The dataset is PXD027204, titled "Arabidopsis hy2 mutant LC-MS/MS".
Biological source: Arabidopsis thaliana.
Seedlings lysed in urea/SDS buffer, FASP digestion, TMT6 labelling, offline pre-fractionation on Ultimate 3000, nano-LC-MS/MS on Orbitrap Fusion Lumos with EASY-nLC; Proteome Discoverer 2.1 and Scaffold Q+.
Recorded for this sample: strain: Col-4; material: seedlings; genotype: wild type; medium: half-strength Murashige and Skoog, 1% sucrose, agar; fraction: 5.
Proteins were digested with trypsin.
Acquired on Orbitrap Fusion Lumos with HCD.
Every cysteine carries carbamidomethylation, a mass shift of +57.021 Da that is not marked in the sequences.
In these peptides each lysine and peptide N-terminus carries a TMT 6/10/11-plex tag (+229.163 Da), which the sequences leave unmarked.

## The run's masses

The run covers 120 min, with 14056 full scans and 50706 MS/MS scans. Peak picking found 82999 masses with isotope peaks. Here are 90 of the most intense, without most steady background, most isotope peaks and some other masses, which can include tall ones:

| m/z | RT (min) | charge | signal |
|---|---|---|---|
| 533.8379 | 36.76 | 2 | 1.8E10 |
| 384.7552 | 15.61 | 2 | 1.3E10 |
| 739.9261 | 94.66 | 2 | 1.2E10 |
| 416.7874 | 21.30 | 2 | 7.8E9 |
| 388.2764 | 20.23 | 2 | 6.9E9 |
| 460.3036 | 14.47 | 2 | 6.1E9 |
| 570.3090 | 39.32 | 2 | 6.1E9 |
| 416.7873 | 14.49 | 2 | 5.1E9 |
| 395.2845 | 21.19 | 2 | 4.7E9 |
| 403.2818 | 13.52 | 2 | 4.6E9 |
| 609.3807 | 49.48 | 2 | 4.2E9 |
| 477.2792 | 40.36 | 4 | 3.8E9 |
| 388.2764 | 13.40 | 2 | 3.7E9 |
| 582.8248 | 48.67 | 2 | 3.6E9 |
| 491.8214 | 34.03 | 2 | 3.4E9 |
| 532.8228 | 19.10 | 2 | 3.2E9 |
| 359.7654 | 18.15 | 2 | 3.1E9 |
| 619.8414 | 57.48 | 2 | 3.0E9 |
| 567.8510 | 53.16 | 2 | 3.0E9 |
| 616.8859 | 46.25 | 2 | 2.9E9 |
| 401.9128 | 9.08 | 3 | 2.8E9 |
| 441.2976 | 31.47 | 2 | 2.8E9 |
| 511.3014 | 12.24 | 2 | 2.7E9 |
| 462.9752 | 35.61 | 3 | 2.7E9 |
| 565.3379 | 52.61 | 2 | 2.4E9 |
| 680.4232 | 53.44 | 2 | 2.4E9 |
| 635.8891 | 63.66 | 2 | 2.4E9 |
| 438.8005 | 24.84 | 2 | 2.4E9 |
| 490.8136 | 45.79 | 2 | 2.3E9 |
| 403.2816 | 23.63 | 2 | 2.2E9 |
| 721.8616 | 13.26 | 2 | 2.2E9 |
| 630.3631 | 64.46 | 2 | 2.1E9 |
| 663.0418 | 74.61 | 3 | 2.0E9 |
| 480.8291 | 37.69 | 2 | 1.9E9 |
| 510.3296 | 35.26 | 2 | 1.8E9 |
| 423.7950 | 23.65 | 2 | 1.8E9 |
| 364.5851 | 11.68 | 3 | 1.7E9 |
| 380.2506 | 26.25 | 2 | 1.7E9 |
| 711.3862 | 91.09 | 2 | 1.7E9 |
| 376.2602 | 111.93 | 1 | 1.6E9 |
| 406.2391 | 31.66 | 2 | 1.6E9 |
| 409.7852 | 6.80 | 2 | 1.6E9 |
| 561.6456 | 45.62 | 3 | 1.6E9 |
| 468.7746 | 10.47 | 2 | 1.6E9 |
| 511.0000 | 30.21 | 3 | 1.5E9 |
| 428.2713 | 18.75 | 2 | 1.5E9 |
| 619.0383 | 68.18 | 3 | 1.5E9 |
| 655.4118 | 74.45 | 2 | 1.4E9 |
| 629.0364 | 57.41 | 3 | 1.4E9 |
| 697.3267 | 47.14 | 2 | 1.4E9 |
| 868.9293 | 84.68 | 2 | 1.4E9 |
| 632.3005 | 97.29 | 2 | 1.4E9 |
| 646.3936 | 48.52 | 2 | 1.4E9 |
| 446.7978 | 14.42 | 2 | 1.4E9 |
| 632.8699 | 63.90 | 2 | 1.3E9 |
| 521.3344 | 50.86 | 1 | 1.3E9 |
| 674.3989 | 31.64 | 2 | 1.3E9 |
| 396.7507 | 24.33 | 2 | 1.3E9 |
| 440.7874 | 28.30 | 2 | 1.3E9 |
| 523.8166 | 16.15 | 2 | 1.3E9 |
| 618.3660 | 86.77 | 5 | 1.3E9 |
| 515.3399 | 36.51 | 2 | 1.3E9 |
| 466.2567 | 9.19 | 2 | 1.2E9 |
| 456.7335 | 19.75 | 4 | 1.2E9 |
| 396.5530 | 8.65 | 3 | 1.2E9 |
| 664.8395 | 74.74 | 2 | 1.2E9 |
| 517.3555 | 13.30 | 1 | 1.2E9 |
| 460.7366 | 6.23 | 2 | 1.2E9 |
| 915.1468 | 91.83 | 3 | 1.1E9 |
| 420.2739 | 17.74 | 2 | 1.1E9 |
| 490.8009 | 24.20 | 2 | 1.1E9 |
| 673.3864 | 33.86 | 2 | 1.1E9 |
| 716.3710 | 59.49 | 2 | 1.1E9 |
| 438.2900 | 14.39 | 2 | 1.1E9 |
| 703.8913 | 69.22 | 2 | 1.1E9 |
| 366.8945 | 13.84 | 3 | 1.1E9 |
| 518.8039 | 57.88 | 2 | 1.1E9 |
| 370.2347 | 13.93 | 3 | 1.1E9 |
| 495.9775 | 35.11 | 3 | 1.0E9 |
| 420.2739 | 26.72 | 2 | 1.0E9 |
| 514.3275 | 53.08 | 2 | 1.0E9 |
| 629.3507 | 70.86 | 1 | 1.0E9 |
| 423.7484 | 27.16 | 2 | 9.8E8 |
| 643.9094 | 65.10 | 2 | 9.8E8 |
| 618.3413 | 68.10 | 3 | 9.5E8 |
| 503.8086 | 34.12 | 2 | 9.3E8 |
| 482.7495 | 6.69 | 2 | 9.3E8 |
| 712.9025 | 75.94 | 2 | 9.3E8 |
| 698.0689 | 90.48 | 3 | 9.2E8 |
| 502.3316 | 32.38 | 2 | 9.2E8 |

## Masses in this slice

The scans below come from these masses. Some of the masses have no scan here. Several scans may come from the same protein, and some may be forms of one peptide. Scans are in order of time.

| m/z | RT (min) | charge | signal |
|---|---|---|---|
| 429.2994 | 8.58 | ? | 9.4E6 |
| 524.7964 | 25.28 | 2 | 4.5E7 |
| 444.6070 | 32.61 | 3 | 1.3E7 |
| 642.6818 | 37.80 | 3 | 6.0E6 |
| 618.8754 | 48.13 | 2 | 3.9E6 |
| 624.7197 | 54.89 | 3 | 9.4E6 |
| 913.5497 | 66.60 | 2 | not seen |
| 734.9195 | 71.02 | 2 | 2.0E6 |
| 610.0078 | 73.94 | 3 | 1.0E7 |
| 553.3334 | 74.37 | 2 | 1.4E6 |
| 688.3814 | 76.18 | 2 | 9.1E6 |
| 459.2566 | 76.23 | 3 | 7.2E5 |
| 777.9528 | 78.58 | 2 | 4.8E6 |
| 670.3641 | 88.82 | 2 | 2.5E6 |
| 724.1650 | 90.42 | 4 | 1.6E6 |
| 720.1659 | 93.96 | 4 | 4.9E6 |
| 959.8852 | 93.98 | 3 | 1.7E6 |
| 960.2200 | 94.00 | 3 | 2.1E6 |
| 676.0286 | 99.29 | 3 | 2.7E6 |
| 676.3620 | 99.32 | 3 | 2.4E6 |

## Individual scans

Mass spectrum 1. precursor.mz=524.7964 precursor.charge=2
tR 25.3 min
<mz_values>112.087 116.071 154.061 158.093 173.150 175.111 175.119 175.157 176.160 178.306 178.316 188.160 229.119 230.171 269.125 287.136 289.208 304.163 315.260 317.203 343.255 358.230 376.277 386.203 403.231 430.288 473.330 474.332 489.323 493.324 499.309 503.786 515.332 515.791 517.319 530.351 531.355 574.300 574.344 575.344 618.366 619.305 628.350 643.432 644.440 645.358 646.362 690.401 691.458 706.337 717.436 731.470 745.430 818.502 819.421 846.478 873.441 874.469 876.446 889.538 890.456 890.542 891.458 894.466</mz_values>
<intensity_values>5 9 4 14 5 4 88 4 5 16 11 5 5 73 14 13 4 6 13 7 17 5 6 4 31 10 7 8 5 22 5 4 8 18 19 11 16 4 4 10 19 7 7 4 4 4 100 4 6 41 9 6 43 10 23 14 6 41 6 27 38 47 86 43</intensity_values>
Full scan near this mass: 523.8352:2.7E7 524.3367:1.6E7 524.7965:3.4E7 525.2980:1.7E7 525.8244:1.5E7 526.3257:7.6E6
Peak annotations:
646.362	b4
175.119	y1
230.171	whole tag
745.430	b5
706.337	y6
874.469	b6
403.231	y3
517.319	b3
618.366	a4
515.791	precursor-18^2
343.255	b1
846.478	a6
158.093	y1-17
315.260	a1
287.136	y2-17
430.288	b2
717.436	a5
619.305	y5
628.350	b4-18
304.163	y2
489.323	a3
112.087	immonium R-17
499.309	b3-18
229.119	int. EV
386.203	y3-17
Best match: LSSEVER
Confidence in the match: 0.99

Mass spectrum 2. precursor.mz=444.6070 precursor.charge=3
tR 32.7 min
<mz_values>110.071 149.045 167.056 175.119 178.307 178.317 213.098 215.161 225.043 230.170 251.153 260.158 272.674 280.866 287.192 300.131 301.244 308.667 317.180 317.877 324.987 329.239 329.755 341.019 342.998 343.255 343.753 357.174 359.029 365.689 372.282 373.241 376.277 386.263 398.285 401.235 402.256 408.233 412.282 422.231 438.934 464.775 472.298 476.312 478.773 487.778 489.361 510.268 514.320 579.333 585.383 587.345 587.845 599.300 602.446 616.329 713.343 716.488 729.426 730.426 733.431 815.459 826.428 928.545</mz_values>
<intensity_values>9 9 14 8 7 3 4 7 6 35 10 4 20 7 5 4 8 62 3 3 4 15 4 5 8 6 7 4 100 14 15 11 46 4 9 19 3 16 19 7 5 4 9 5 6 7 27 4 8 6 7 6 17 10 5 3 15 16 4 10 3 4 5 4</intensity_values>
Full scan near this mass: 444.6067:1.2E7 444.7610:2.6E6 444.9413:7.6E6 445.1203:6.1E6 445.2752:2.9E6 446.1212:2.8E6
Peak annotations:
308.667	b3^2
376.277	y1
230.170	whole tag
489.361	y2
716.488	y4
713.343	b4-17
365.689	b4^2
599.300	b3-17
251.153	b2^2
422.231	b5^2
478.773	b6^2
438.934	precursor-17^3
826.428	b5-17
602.446	y3
464.775	y6-18^2
357.174	b4-17^2
616.329	b3
Best match: RDDNLLK
Confidence in the match: 0.99

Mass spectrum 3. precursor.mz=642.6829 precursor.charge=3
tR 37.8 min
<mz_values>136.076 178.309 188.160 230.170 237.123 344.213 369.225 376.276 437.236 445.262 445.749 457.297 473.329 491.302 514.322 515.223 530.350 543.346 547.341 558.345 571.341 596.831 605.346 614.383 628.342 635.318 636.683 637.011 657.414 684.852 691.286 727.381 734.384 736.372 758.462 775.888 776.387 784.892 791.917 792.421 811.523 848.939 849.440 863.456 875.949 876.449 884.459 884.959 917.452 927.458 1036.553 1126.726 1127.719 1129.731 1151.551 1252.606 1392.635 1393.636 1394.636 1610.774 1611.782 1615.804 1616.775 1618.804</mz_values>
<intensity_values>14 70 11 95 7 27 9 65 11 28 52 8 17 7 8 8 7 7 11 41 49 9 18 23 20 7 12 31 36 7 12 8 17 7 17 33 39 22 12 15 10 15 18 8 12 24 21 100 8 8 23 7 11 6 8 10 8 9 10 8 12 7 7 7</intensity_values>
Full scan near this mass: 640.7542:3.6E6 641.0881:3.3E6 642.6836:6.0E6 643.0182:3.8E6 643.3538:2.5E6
Peak annotations:
230.170	whole tag
376.276	y1
445.749	y5^2
558.345	b3
776.387	b11^2 13C
657.414	b4
775.888	b11^2
637.011	precursor-17^3
445.262	b2
344.213	b1
1036.553	b7
605.346	y3
734.384	y4
758.462	b5
792.421	y11^2 13C
136.076	immonium Y
791.917	y11^2
636.683	precursor-18^3
437.236	y5-17^2
1252.606	y8-17
596.831	b8^2
1151.551	y7-17
515.223	int. DREN
530.350	a3
684.852	y9^2
635.318	y8^2
491.302	y2
Best match: NTLVTYDRENDK
Confidence in the match: 0.99

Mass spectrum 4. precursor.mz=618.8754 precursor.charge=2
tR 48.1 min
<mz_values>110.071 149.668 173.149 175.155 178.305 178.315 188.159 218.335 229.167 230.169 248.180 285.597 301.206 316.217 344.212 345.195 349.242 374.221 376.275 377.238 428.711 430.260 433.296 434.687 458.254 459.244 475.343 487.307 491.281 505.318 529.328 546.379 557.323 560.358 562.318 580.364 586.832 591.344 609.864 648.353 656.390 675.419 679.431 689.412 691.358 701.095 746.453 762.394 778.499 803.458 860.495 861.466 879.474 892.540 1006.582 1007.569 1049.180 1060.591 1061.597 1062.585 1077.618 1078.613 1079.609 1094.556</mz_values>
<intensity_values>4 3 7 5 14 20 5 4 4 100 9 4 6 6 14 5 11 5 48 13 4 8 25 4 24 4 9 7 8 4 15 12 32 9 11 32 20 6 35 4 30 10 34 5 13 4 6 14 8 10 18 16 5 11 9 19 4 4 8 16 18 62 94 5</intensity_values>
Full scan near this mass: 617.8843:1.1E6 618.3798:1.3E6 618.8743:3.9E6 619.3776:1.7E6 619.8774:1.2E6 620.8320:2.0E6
Peak annotations:
230.169	whole tag
376.275	y1
609.864	precursor-18^2
860.495	y6
861.466	b6
762.394	b5
377.238	b1
691.358	b4
546.379	y3
349.242	a1
562.318	b3
675.419	y4
475.343	y2
491.281	b2
746.453	y5
Best match: FNAEAVK
Confidence in the match: 0.99
Another precursor seems to contribute: NNVVFGK (2+, m/z 618.38): y2 433.296, b2 458.254, b3 557.323, y3 580.364, b4 656.390, y4 679.431, y5 778.499, b5 803.458, y6 892.540

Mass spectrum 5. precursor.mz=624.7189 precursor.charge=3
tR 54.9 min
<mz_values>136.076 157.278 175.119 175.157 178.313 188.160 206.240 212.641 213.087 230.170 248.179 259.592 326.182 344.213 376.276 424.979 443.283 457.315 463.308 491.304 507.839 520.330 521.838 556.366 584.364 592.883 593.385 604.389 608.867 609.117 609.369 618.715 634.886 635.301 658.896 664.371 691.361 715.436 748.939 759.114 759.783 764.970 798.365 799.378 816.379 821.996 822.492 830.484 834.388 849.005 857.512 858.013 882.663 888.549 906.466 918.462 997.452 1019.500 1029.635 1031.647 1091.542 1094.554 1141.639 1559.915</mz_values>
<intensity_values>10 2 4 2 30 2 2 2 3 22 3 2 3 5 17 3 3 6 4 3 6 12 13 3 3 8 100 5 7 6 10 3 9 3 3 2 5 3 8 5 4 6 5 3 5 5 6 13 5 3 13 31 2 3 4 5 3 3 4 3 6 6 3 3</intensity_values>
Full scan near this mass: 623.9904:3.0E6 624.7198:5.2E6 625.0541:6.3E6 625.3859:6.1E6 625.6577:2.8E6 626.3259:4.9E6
Peak annotations:
230.170	whole tag
376.276	y1
521.838	b5^2
830.484	y5
634.886	b7^2
748.939	b9^2
764.970	y9^2
457.315	b4^2
344.213	b1
604.389	y3
584.364	int. KEP
491.304	y2
658.896	y7^2
556.366	b3
443.283	b2
715.436	y8^2
618.715	precursor-18^3
Best match: NVIKEPELDK
Confidence in the match: 0.99

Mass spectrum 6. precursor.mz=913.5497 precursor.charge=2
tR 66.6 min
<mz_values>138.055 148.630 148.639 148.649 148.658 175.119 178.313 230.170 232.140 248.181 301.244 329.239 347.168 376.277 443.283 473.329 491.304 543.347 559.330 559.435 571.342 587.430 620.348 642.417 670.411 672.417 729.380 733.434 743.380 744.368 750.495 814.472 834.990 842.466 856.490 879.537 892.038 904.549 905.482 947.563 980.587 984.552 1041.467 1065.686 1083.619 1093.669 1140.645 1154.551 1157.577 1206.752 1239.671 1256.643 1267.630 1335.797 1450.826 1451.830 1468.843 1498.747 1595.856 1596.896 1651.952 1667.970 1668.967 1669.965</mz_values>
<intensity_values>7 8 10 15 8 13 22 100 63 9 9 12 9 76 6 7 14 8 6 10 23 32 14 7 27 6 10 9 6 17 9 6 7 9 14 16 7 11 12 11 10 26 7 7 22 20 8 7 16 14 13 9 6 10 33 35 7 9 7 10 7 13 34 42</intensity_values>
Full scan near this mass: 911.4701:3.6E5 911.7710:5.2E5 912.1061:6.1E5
Peak annotations:
230.170	whole tag
376.277	y1
1451.830	b8 13C
1450.826	b8
587.430	b1
1093.669	b5
879.537	b3
1206.752	b6
491.304	y2
620.348	y3
1239.671	y8
904.549	precursor-18^2
947.563	y6
980.587	b4
559.435	a1
1335.797	b7
733.434	y4
750.495	b2
Best match: KYETLIEDK
Confidence in the match: 0.99
Another precursor seems to contribute: DTIILAGAEYGSGSSR (2+, m/z 913.48): y1 175.119, b3 559.330, b4 672.417, y11 1041.467, y12 1154.551, y13 1267.630

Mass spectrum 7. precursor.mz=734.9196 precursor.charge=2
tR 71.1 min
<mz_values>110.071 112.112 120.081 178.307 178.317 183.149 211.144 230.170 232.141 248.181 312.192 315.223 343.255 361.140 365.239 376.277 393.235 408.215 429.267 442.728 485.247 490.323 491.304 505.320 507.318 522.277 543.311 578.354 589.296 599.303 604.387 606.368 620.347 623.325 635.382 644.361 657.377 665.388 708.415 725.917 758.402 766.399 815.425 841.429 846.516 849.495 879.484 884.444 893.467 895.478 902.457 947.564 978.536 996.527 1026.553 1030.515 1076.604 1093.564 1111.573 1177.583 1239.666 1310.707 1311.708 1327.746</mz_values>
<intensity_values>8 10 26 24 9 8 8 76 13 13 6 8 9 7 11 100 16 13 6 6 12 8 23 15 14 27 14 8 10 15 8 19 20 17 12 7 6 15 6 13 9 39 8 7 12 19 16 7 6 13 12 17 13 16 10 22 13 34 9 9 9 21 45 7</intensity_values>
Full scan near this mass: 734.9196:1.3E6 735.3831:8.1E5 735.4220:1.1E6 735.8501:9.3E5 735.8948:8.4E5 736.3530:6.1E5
Against scan 6, the neutral mass is about 357.26 Da lighter. Shared peaks include scan 6's y1, y2, y3 and y6. Moved by the same mass: scan 6's b2 to 393.235 (b1 here), b3 to 522.277 (b2 here), b4 to 623.325 (b3 here), b6 to 849.495 (b5 here), b7 to 978.536 (b6 here).
Peak annotations:
376.277	y1
230.170	whole tag
1093.564	b7
522.277	b2
491.304	y2
620.347	y3
849.495	b5
623.325	b3
947.564	y6
393.235	b1
725.917	precursor-18^2
1076.604	y7
978.536	b6
846.516	y5
365.239	a1
Best match: YETLIEDK
Confidence in the match: 0.99

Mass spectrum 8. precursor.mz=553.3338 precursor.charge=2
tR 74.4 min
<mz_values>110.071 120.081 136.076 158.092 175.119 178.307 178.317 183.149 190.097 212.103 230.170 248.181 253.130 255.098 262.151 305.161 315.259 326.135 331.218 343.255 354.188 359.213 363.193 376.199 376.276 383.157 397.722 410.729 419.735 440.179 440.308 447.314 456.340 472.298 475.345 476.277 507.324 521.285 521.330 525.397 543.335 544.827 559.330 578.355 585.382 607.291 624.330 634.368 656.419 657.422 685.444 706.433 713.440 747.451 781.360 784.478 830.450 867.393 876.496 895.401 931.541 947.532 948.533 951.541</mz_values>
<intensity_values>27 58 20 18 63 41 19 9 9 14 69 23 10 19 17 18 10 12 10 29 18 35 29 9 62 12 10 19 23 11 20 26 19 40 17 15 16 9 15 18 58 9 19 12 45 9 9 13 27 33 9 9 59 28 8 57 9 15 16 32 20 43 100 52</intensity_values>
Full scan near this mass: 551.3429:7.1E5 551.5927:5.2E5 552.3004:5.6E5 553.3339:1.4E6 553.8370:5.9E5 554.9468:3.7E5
Peak annotations:
230.170	whole tag
175.119	y1
713.440	b4
120.081	immonium F
784.478	b5
585.382	b3
472.298	b2
359.213	b1
747.451	y6
931.541	b6
305.161	y2-17
158.092	y1-17
634.368	y5
331.218	a1
685.444	a4
376.199	y3-17
521.285	y4
Best match: ELLQAFR
Confidence in the match: 0.99

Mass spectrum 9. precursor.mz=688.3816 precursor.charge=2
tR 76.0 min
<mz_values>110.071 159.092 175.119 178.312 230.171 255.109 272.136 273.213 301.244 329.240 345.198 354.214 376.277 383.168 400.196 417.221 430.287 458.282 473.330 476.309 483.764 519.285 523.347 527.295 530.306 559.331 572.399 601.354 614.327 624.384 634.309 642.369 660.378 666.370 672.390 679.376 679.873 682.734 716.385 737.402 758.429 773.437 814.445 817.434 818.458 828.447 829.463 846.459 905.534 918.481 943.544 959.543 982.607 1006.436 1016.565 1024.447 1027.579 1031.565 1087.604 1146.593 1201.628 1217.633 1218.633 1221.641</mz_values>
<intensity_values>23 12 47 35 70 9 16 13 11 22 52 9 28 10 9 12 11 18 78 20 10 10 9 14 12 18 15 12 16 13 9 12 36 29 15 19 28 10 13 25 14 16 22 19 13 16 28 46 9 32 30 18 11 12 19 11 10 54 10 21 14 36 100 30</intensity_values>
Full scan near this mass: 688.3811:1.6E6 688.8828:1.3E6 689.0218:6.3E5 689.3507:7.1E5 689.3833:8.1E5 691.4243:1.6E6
Peak annotations:
230.171	whole tag
1031.565	y9
345.198	b1
175.119	y1
846.459	b5
660.378	b4
918.481	y8
679.873	precursor-17^2
679.376	precursor-18^2
1016.565	b7
817.434	y7
959.543	b6
458.282	b2
559.331	b3
828.447	b5-18
272.136	y2-17
818.458	a5
716.385	y6
417.221	y4
159.092	immonium W
642.369	b4-18
530.306	y5
430.287	a2
1087.604	b8
400.196	y4-17
Best match: DLTTWIGANR
Confidence in the match: 0.99

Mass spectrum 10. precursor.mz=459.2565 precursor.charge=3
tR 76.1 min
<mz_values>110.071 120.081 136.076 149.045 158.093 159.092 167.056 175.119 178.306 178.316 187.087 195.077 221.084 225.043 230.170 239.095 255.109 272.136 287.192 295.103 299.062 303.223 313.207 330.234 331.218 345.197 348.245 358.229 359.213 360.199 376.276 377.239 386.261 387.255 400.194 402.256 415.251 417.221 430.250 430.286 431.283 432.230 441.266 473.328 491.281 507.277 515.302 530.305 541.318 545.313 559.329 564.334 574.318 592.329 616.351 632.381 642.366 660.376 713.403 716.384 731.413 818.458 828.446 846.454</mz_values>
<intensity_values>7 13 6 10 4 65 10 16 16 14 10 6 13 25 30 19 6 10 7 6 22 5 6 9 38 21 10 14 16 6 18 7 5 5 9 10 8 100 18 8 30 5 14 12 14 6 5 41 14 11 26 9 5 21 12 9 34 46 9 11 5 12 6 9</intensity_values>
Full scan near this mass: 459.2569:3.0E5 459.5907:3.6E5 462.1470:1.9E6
The same neutral mass as scan 9, in a different charge state and at about the same time. Recurring here: that scan's b1, b3, b4, b5, y1, y4, y5 and y6.
Peak annotations:
417.221	y4
159.092	immonium W
660.376	b4
530.305	y5
642.366	b4-18
230.170	whole tag
559.329	b3
345.197	b1
175.119	y1
541.318	b3-18
818.458	a5
716.384	y6
272.136	y2-17
846.454	b5
632.381	a4
400.194	y4-17
430.286	a2
360.199	y3
828.446	b5-18
507.277	y9-18^2
158.093	y1-17
Best match: DLTTWIGANR
Confidence in the match: 0.99

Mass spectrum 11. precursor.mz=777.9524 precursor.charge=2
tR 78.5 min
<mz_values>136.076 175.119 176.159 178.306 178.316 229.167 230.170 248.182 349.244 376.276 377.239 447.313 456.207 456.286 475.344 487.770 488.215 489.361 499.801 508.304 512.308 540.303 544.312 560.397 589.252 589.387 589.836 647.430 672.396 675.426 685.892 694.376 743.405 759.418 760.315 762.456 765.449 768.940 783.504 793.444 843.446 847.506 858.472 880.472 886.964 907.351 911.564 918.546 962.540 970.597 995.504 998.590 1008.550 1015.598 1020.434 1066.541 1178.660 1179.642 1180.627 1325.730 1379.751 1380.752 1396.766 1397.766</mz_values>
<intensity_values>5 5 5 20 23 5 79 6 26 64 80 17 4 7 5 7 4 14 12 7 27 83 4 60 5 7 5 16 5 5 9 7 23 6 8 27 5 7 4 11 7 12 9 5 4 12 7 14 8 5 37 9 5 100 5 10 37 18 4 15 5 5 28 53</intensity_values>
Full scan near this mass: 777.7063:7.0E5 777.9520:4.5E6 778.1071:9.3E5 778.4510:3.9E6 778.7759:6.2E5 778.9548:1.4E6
Peak annotations:
1015.598	y8
540.303	b2
377.239	b1
230.170	whole tag
376.276	y1
560.397	y3
995.504	b7
1178.660	y9
512.308	a2
762.456	y5
349.244	a1
489.361	y2
918.546	y7
793.444	b5
1066.541	b8
694.376	b4
768.940	precursor-18^2
508.304	y8^2
136.076	immonium Y
765.449	a5
589.836	y9^2
675.426	y4
880.472	b6
456.207	int. PGVSD
Best match: FYPGVSDALK
Confidence in the match: 0.99
Another precursor seems to contribute: RLNAVQSPFQDAESIAK (3+, m/z 778.11): y2 447.313, y4 647.430, b5 783.504, y6 847.506, b6 911.564, y7 962.540, b7 998.590

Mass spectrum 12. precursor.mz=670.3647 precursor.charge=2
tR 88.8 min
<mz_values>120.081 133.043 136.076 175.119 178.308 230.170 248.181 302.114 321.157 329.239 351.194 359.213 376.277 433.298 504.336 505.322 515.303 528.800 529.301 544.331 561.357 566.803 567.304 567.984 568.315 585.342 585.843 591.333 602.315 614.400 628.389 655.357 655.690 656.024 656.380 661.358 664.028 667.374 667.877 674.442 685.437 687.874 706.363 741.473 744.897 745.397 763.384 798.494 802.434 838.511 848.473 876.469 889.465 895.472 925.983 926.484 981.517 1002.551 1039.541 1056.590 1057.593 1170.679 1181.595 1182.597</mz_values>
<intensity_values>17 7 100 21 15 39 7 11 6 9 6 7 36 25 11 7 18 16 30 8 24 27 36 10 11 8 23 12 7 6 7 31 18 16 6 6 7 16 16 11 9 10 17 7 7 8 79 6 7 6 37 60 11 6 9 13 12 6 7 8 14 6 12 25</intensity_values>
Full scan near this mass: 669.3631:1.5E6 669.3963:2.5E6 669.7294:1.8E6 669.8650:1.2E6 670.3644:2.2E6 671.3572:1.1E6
Peak annotations:
136.076	immonium Y
230.170	whole tag
175.119	y1
981.517	y8
889.465	b6
602.315	b3
359.213	b1
802.434	b5
661.358	precursor-18^2
1002.551	b7
321.157	y2-17
Best match: EGWLSSLYR
Confidence in the match: 0.99

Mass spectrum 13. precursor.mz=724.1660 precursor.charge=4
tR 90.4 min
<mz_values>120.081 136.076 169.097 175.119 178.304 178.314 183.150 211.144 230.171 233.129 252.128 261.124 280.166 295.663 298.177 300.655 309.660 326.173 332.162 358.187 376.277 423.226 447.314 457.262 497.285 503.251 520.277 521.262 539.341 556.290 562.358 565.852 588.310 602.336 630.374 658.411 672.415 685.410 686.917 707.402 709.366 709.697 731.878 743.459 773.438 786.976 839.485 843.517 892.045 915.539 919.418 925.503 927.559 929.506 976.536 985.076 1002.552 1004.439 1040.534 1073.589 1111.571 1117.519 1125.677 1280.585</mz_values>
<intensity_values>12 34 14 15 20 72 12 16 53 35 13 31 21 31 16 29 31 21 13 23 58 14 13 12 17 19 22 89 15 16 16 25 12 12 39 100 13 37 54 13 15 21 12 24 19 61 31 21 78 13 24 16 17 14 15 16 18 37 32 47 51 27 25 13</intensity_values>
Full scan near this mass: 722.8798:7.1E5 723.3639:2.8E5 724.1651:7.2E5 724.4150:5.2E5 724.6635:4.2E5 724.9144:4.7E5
Peak annotations:
658.411	y4
521.262	b3
892.045	y12^2
786.976	y10^2
376.277	y1
686.917	y8^2
230.171	whole tag
1111.571	b9
630.374	y7^2
1040.534	b8
565.852	y6^2
743.459	y9^2
520.277	int. PPPLD
843.517	y11^2
280.166	int. PLS-18
326.173	int. PLD
773.438	y5
503.251	b3-18
927.559	y13^2
298.177	int. PLS
985.076	y14^2
925.503	b7
211.144	int. PL
976.536	b8-64
423.226	int. PPLD
169.097	int. AP
447.314	y2
183.150	int. PL-28
457.262	b3-64
602.336	int. EKD
Best match: GM[Oxidation]SPPPLDAPLSIIEKDPNAK
Confidence in the match: 0.99

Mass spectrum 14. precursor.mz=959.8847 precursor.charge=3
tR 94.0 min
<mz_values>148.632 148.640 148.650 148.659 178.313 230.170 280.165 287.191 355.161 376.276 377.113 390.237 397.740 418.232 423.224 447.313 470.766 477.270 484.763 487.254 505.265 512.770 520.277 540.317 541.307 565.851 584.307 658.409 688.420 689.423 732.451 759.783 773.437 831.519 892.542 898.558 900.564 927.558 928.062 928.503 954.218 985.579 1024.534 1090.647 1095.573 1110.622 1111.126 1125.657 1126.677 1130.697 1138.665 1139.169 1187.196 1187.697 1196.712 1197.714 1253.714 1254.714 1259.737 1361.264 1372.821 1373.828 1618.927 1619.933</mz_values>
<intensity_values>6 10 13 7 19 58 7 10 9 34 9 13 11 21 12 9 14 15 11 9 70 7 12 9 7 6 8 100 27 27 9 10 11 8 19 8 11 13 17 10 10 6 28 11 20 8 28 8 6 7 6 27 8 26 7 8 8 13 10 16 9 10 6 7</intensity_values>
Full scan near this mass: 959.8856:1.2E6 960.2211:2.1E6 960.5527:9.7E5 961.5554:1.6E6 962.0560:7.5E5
Against scan 13, the neutral mass is about 16.00 Da lighter. The peaks in common include that scan's y1, y2, y4, y5, y6^2 and y13^2. Shifted by that mass: that scan's b3 to 505.265, b8 to 1024.534, b9 to 1095.573.
Peak annotations:
658.409	y4
505.265	b3
230.170	whole tag
376.276	y1
1024.534	b8
418.232	b2
1095.573	b9
928.062	y13^2 13C
477.270	a3
927.558	y13^2
390.237	a2
423.224	int. PPLD
520.277	int. PPPLD
773.437	y5
287.191	b1
1259.737	y7
1373.828	y8 13C
1372.821	y8
487.254	b3-18
447.313	y2
1187.196	y18^2
1110.622	b17^2
584.307	b4-18
1130.697	y6
565.851	y6^2
1138.665	y17^2
Best match: GMSPPPLDAPLSIIEKDPNAK
Confidence in the match: 0.99

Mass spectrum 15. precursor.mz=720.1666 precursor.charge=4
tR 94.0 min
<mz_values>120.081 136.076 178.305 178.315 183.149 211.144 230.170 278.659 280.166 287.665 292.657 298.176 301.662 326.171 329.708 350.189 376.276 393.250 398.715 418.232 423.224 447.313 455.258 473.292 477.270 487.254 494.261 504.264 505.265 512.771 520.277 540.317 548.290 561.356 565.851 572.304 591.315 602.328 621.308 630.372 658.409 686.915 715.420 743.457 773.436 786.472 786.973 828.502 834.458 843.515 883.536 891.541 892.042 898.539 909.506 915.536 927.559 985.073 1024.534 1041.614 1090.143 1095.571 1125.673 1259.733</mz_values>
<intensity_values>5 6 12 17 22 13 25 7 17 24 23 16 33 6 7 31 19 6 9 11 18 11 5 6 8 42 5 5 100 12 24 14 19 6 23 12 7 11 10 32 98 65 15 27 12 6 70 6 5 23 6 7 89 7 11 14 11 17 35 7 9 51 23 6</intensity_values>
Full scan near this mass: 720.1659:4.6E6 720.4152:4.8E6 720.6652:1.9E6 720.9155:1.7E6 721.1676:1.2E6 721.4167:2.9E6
The same neutral mass as scan 14, at another charge and at about the same time. Shared peaks include scan 14's b9, y1, y2, y4, y5, y6^2, y7 and y13^2.
Peak annotations:
505.265	b3
658.409	y4
892.042	y12^2
786.973	y10^2
686.915	y8^2
1095.571	b9
487.254	b3-18
1024.534	b8
630.372	y7^2
743.457	y9^2
230.170	whole tag
520.277	int. PPPLD
843.515	y11^2
565.851	y6^2
183.149	int. PL-28
376.276	y1
423.224	int. PPLD
280.166	int. PLS-18
985.073	y14^2
298.176	int. PLS
715.420	int. IEKD
211.144	int. PL
773.436	y5
447.313	y2
418.232	b2
927.559	y13^2
909.506	b7
1090.143	y16^2
477.270	a3
329.708	y4^2
591.315	int. PPPLDA
1041.614	y15^2
883.536	y12-17^2
326.171	int. PLD
1259.733	y7
561.356	y3
473.292	int. KD
494.261	int. PPLDA
Best match: GMSPPPLDAPLSIIEKDPNAK
Confidence in the match: 0.99

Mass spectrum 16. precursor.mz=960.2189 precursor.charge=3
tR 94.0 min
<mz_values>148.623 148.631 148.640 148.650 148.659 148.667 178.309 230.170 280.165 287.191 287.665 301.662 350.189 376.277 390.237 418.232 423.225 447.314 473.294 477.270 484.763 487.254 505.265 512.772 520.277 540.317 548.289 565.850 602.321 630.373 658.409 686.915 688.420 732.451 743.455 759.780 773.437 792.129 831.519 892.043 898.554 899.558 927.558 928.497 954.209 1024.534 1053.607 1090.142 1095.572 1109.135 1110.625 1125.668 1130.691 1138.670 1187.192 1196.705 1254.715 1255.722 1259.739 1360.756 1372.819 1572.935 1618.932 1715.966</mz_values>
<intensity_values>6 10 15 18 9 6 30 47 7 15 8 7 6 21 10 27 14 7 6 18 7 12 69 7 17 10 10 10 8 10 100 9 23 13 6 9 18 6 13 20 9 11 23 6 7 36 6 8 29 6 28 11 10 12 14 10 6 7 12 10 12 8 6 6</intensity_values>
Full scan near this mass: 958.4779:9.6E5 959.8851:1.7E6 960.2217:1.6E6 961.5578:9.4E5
Peak annotations:
658.409	y4
505.265	b3
230.170	whole tag
1024.534	b8
1095.572	b9
1110.625	b17^2
418.232	b2
927.558	y13^2
376.277	y1
892.043	y12^2
477.270	a3
773.437	y5
520.277	int. PPPLD
287.191	b1
423.225	int. PPLD
1187.192	y18^2
1259.739	y7
1138.670	y17^2
487.254	b3-18
1372.819	y8
1130.691	y6
390.237	a2
565.850	y6^2
630.373	y7^2
686.915	y8^2
602.321	b4
1090.142	y16^2
1572.935	y10
447.314	y2
954.209	precursor-17^3
473.294	int. KD
743.455	y9^2
Best match: GMSPPPLDAPLSIIEKDPNAK with an M+1 precursor
Confidence in the match: 0.99

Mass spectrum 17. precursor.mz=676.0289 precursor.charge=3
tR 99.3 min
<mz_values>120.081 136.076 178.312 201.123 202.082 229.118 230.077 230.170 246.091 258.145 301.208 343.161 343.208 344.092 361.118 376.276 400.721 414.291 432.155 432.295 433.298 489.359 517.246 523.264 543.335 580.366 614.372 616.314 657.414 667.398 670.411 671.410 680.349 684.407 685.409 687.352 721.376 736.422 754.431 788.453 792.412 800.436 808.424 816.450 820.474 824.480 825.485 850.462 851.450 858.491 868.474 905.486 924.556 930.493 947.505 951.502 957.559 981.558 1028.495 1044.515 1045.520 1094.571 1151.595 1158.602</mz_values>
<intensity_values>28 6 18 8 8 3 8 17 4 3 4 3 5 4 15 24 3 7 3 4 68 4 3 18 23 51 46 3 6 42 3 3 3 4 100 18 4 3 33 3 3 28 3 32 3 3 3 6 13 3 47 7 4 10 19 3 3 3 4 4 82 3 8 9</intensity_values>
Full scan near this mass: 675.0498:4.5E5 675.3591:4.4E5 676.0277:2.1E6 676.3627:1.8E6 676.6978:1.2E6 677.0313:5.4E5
Peak annotations:
685.409	b5
1045.520	b8
433.298	y2
580.366	y3
868.474	y6
614.372	b4
667.398	y4
754.431	y5
816.450	b6
120.081	immonium F
376.276	y1
543.335	b3
230.170	whole tag
361.118	int. MND
851.450	y6-17
930.493	b7
1158.602	b9
230.077	int. ND
202.082	int. NS
201.123	int. DI-28
414.291	b2
850.462	y6-18
657.414	a5
246.091	int. MN
1028.495	b8-17
301.208	b1
981.558	y7
788.453	a6
229.118	int. DI
432.155	int. AMND
736.422	y5-18
343.161	int. NDI
Best match: ALEAAMNDINSSFGK
Confidence in the match: 0.99

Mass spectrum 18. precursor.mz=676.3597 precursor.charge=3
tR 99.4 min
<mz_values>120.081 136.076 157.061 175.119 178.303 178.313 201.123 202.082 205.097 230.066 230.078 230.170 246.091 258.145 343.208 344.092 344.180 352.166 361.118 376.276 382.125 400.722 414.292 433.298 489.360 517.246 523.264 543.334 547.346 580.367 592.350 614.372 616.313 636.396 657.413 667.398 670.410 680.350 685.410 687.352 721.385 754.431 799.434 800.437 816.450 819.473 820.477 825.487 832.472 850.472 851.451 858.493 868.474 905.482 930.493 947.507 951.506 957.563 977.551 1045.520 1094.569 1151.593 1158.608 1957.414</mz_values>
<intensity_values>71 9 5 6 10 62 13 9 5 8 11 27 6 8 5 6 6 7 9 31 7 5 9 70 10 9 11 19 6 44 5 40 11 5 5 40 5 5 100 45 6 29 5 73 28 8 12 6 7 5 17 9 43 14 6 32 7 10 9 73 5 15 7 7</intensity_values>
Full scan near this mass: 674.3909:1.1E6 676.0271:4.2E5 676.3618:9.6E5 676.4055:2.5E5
Peak annotations:
685.410	b5
1045.520	b8
120.081	immonium F
433.298	y2
580.367	y3
868.474	y6
614.372	b4
667.398	y4
376.276	y1
754.431	y5
816.450	b6
230.170	whole tag
543.334	b3
851.451	y6-17
230.078	int. ND
414.292	b2
361.118	int. MND
202.082	int. NS
1158.608	b9
930.493	b7
246.091	int. MN
657.413	a5
850.472	y6-18
205.097	int. FG
Best match: ALEAAMNDINSSFGK with an M+1 precursor
Confidence in the match: 0.90

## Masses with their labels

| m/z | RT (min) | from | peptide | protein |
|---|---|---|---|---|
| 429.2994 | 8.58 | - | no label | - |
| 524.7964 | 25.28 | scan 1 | LSSEVER | PHOT2 |
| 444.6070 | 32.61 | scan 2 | RDDNLLK | RBD1 |
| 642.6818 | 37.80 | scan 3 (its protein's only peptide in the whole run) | NTLVTYDRENDK | Peptidase A1 domain-containing protein (A0A654G816) (rests on one peptide) |
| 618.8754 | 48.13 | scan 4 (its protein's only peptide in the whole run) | FNAEAVK | hypothetical protein (A0A7G2F192) (rests on one peptide) |
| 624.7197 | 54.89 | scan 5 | NVIKEPELDK | Ribosomal RNA small subunit methyltransferase G (A0A178W200) |
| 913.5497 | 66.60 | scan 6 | KYETLIEDK | RBD1 |
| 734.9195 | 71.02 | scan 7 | YETLIEDK | RBD1 |
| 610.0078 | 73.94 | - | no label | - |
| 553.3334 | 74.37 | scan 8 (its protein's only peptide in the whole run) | ELLQAFR | RSA1 (rests on one peptide) |
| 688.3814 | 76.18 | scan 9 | DLTTWIGANR | Ribosomal RNA small subunit methyltransferase G (A0A178W200) |
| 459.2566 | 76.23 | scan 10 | DLTTWIGANR | Ribosomal RNA small subunit methyltransferase G (A0A178W200) |
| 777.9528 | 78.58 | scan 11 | FYPGVSDALK | Ribosomal RNA small subunit methyltransferase G (A0A178W200) |
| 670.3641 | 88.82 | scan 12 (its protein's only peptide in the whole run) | EGWLSSLYR | ABCC2 (rests on one peptide) |
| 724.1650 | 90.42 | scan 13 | GM[Oxidation]SPPPLDAPLSIIEKDPNAK | PHOT2 |
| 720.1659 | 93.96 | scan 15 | GMSPPPLDAPLSIIEKDPNAK | PHOT2 |
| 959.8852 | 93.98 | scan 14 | GMSPPPLDAPLSIIEKDPNAK | PHOT2 |
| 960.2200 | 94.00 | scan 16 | GMSPPPLDAPLSIIEKDPNAK with an M+1 precursor | PHOT2 |
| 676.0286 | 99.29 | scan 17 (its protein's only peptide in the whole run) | ALEAAMNDINSSFGK | RECA (rests on one peptide) |
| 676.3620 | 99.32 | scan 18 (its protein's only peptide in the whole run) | ALEAAMNDINSSFGK with an M+1 precursor | RECA (rests on one peptide) |

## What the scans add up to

- Scans 1, 13, 14, 15 and 16: 2 peptides of Phototropin-2 (PHOT2, P93025). These scans cover residues 91-97 and 874-894 of its 915 residues.
- Scans 2, 6 and 7: 3 peptides of RNA-binding (RRM/RBD/RNP motifs) family protein (RBD1, Q84JK1). These scans cover residues 133-141 and 172-178 of its 538 residues.
- Scans 5, 9, 10 and 11: 3 peptides of Ribosomal RNA small subunit methyltransferase G (At2g45990, A0A178W200). These scans cover residues 130-149 and 221-230 of its 268 residues.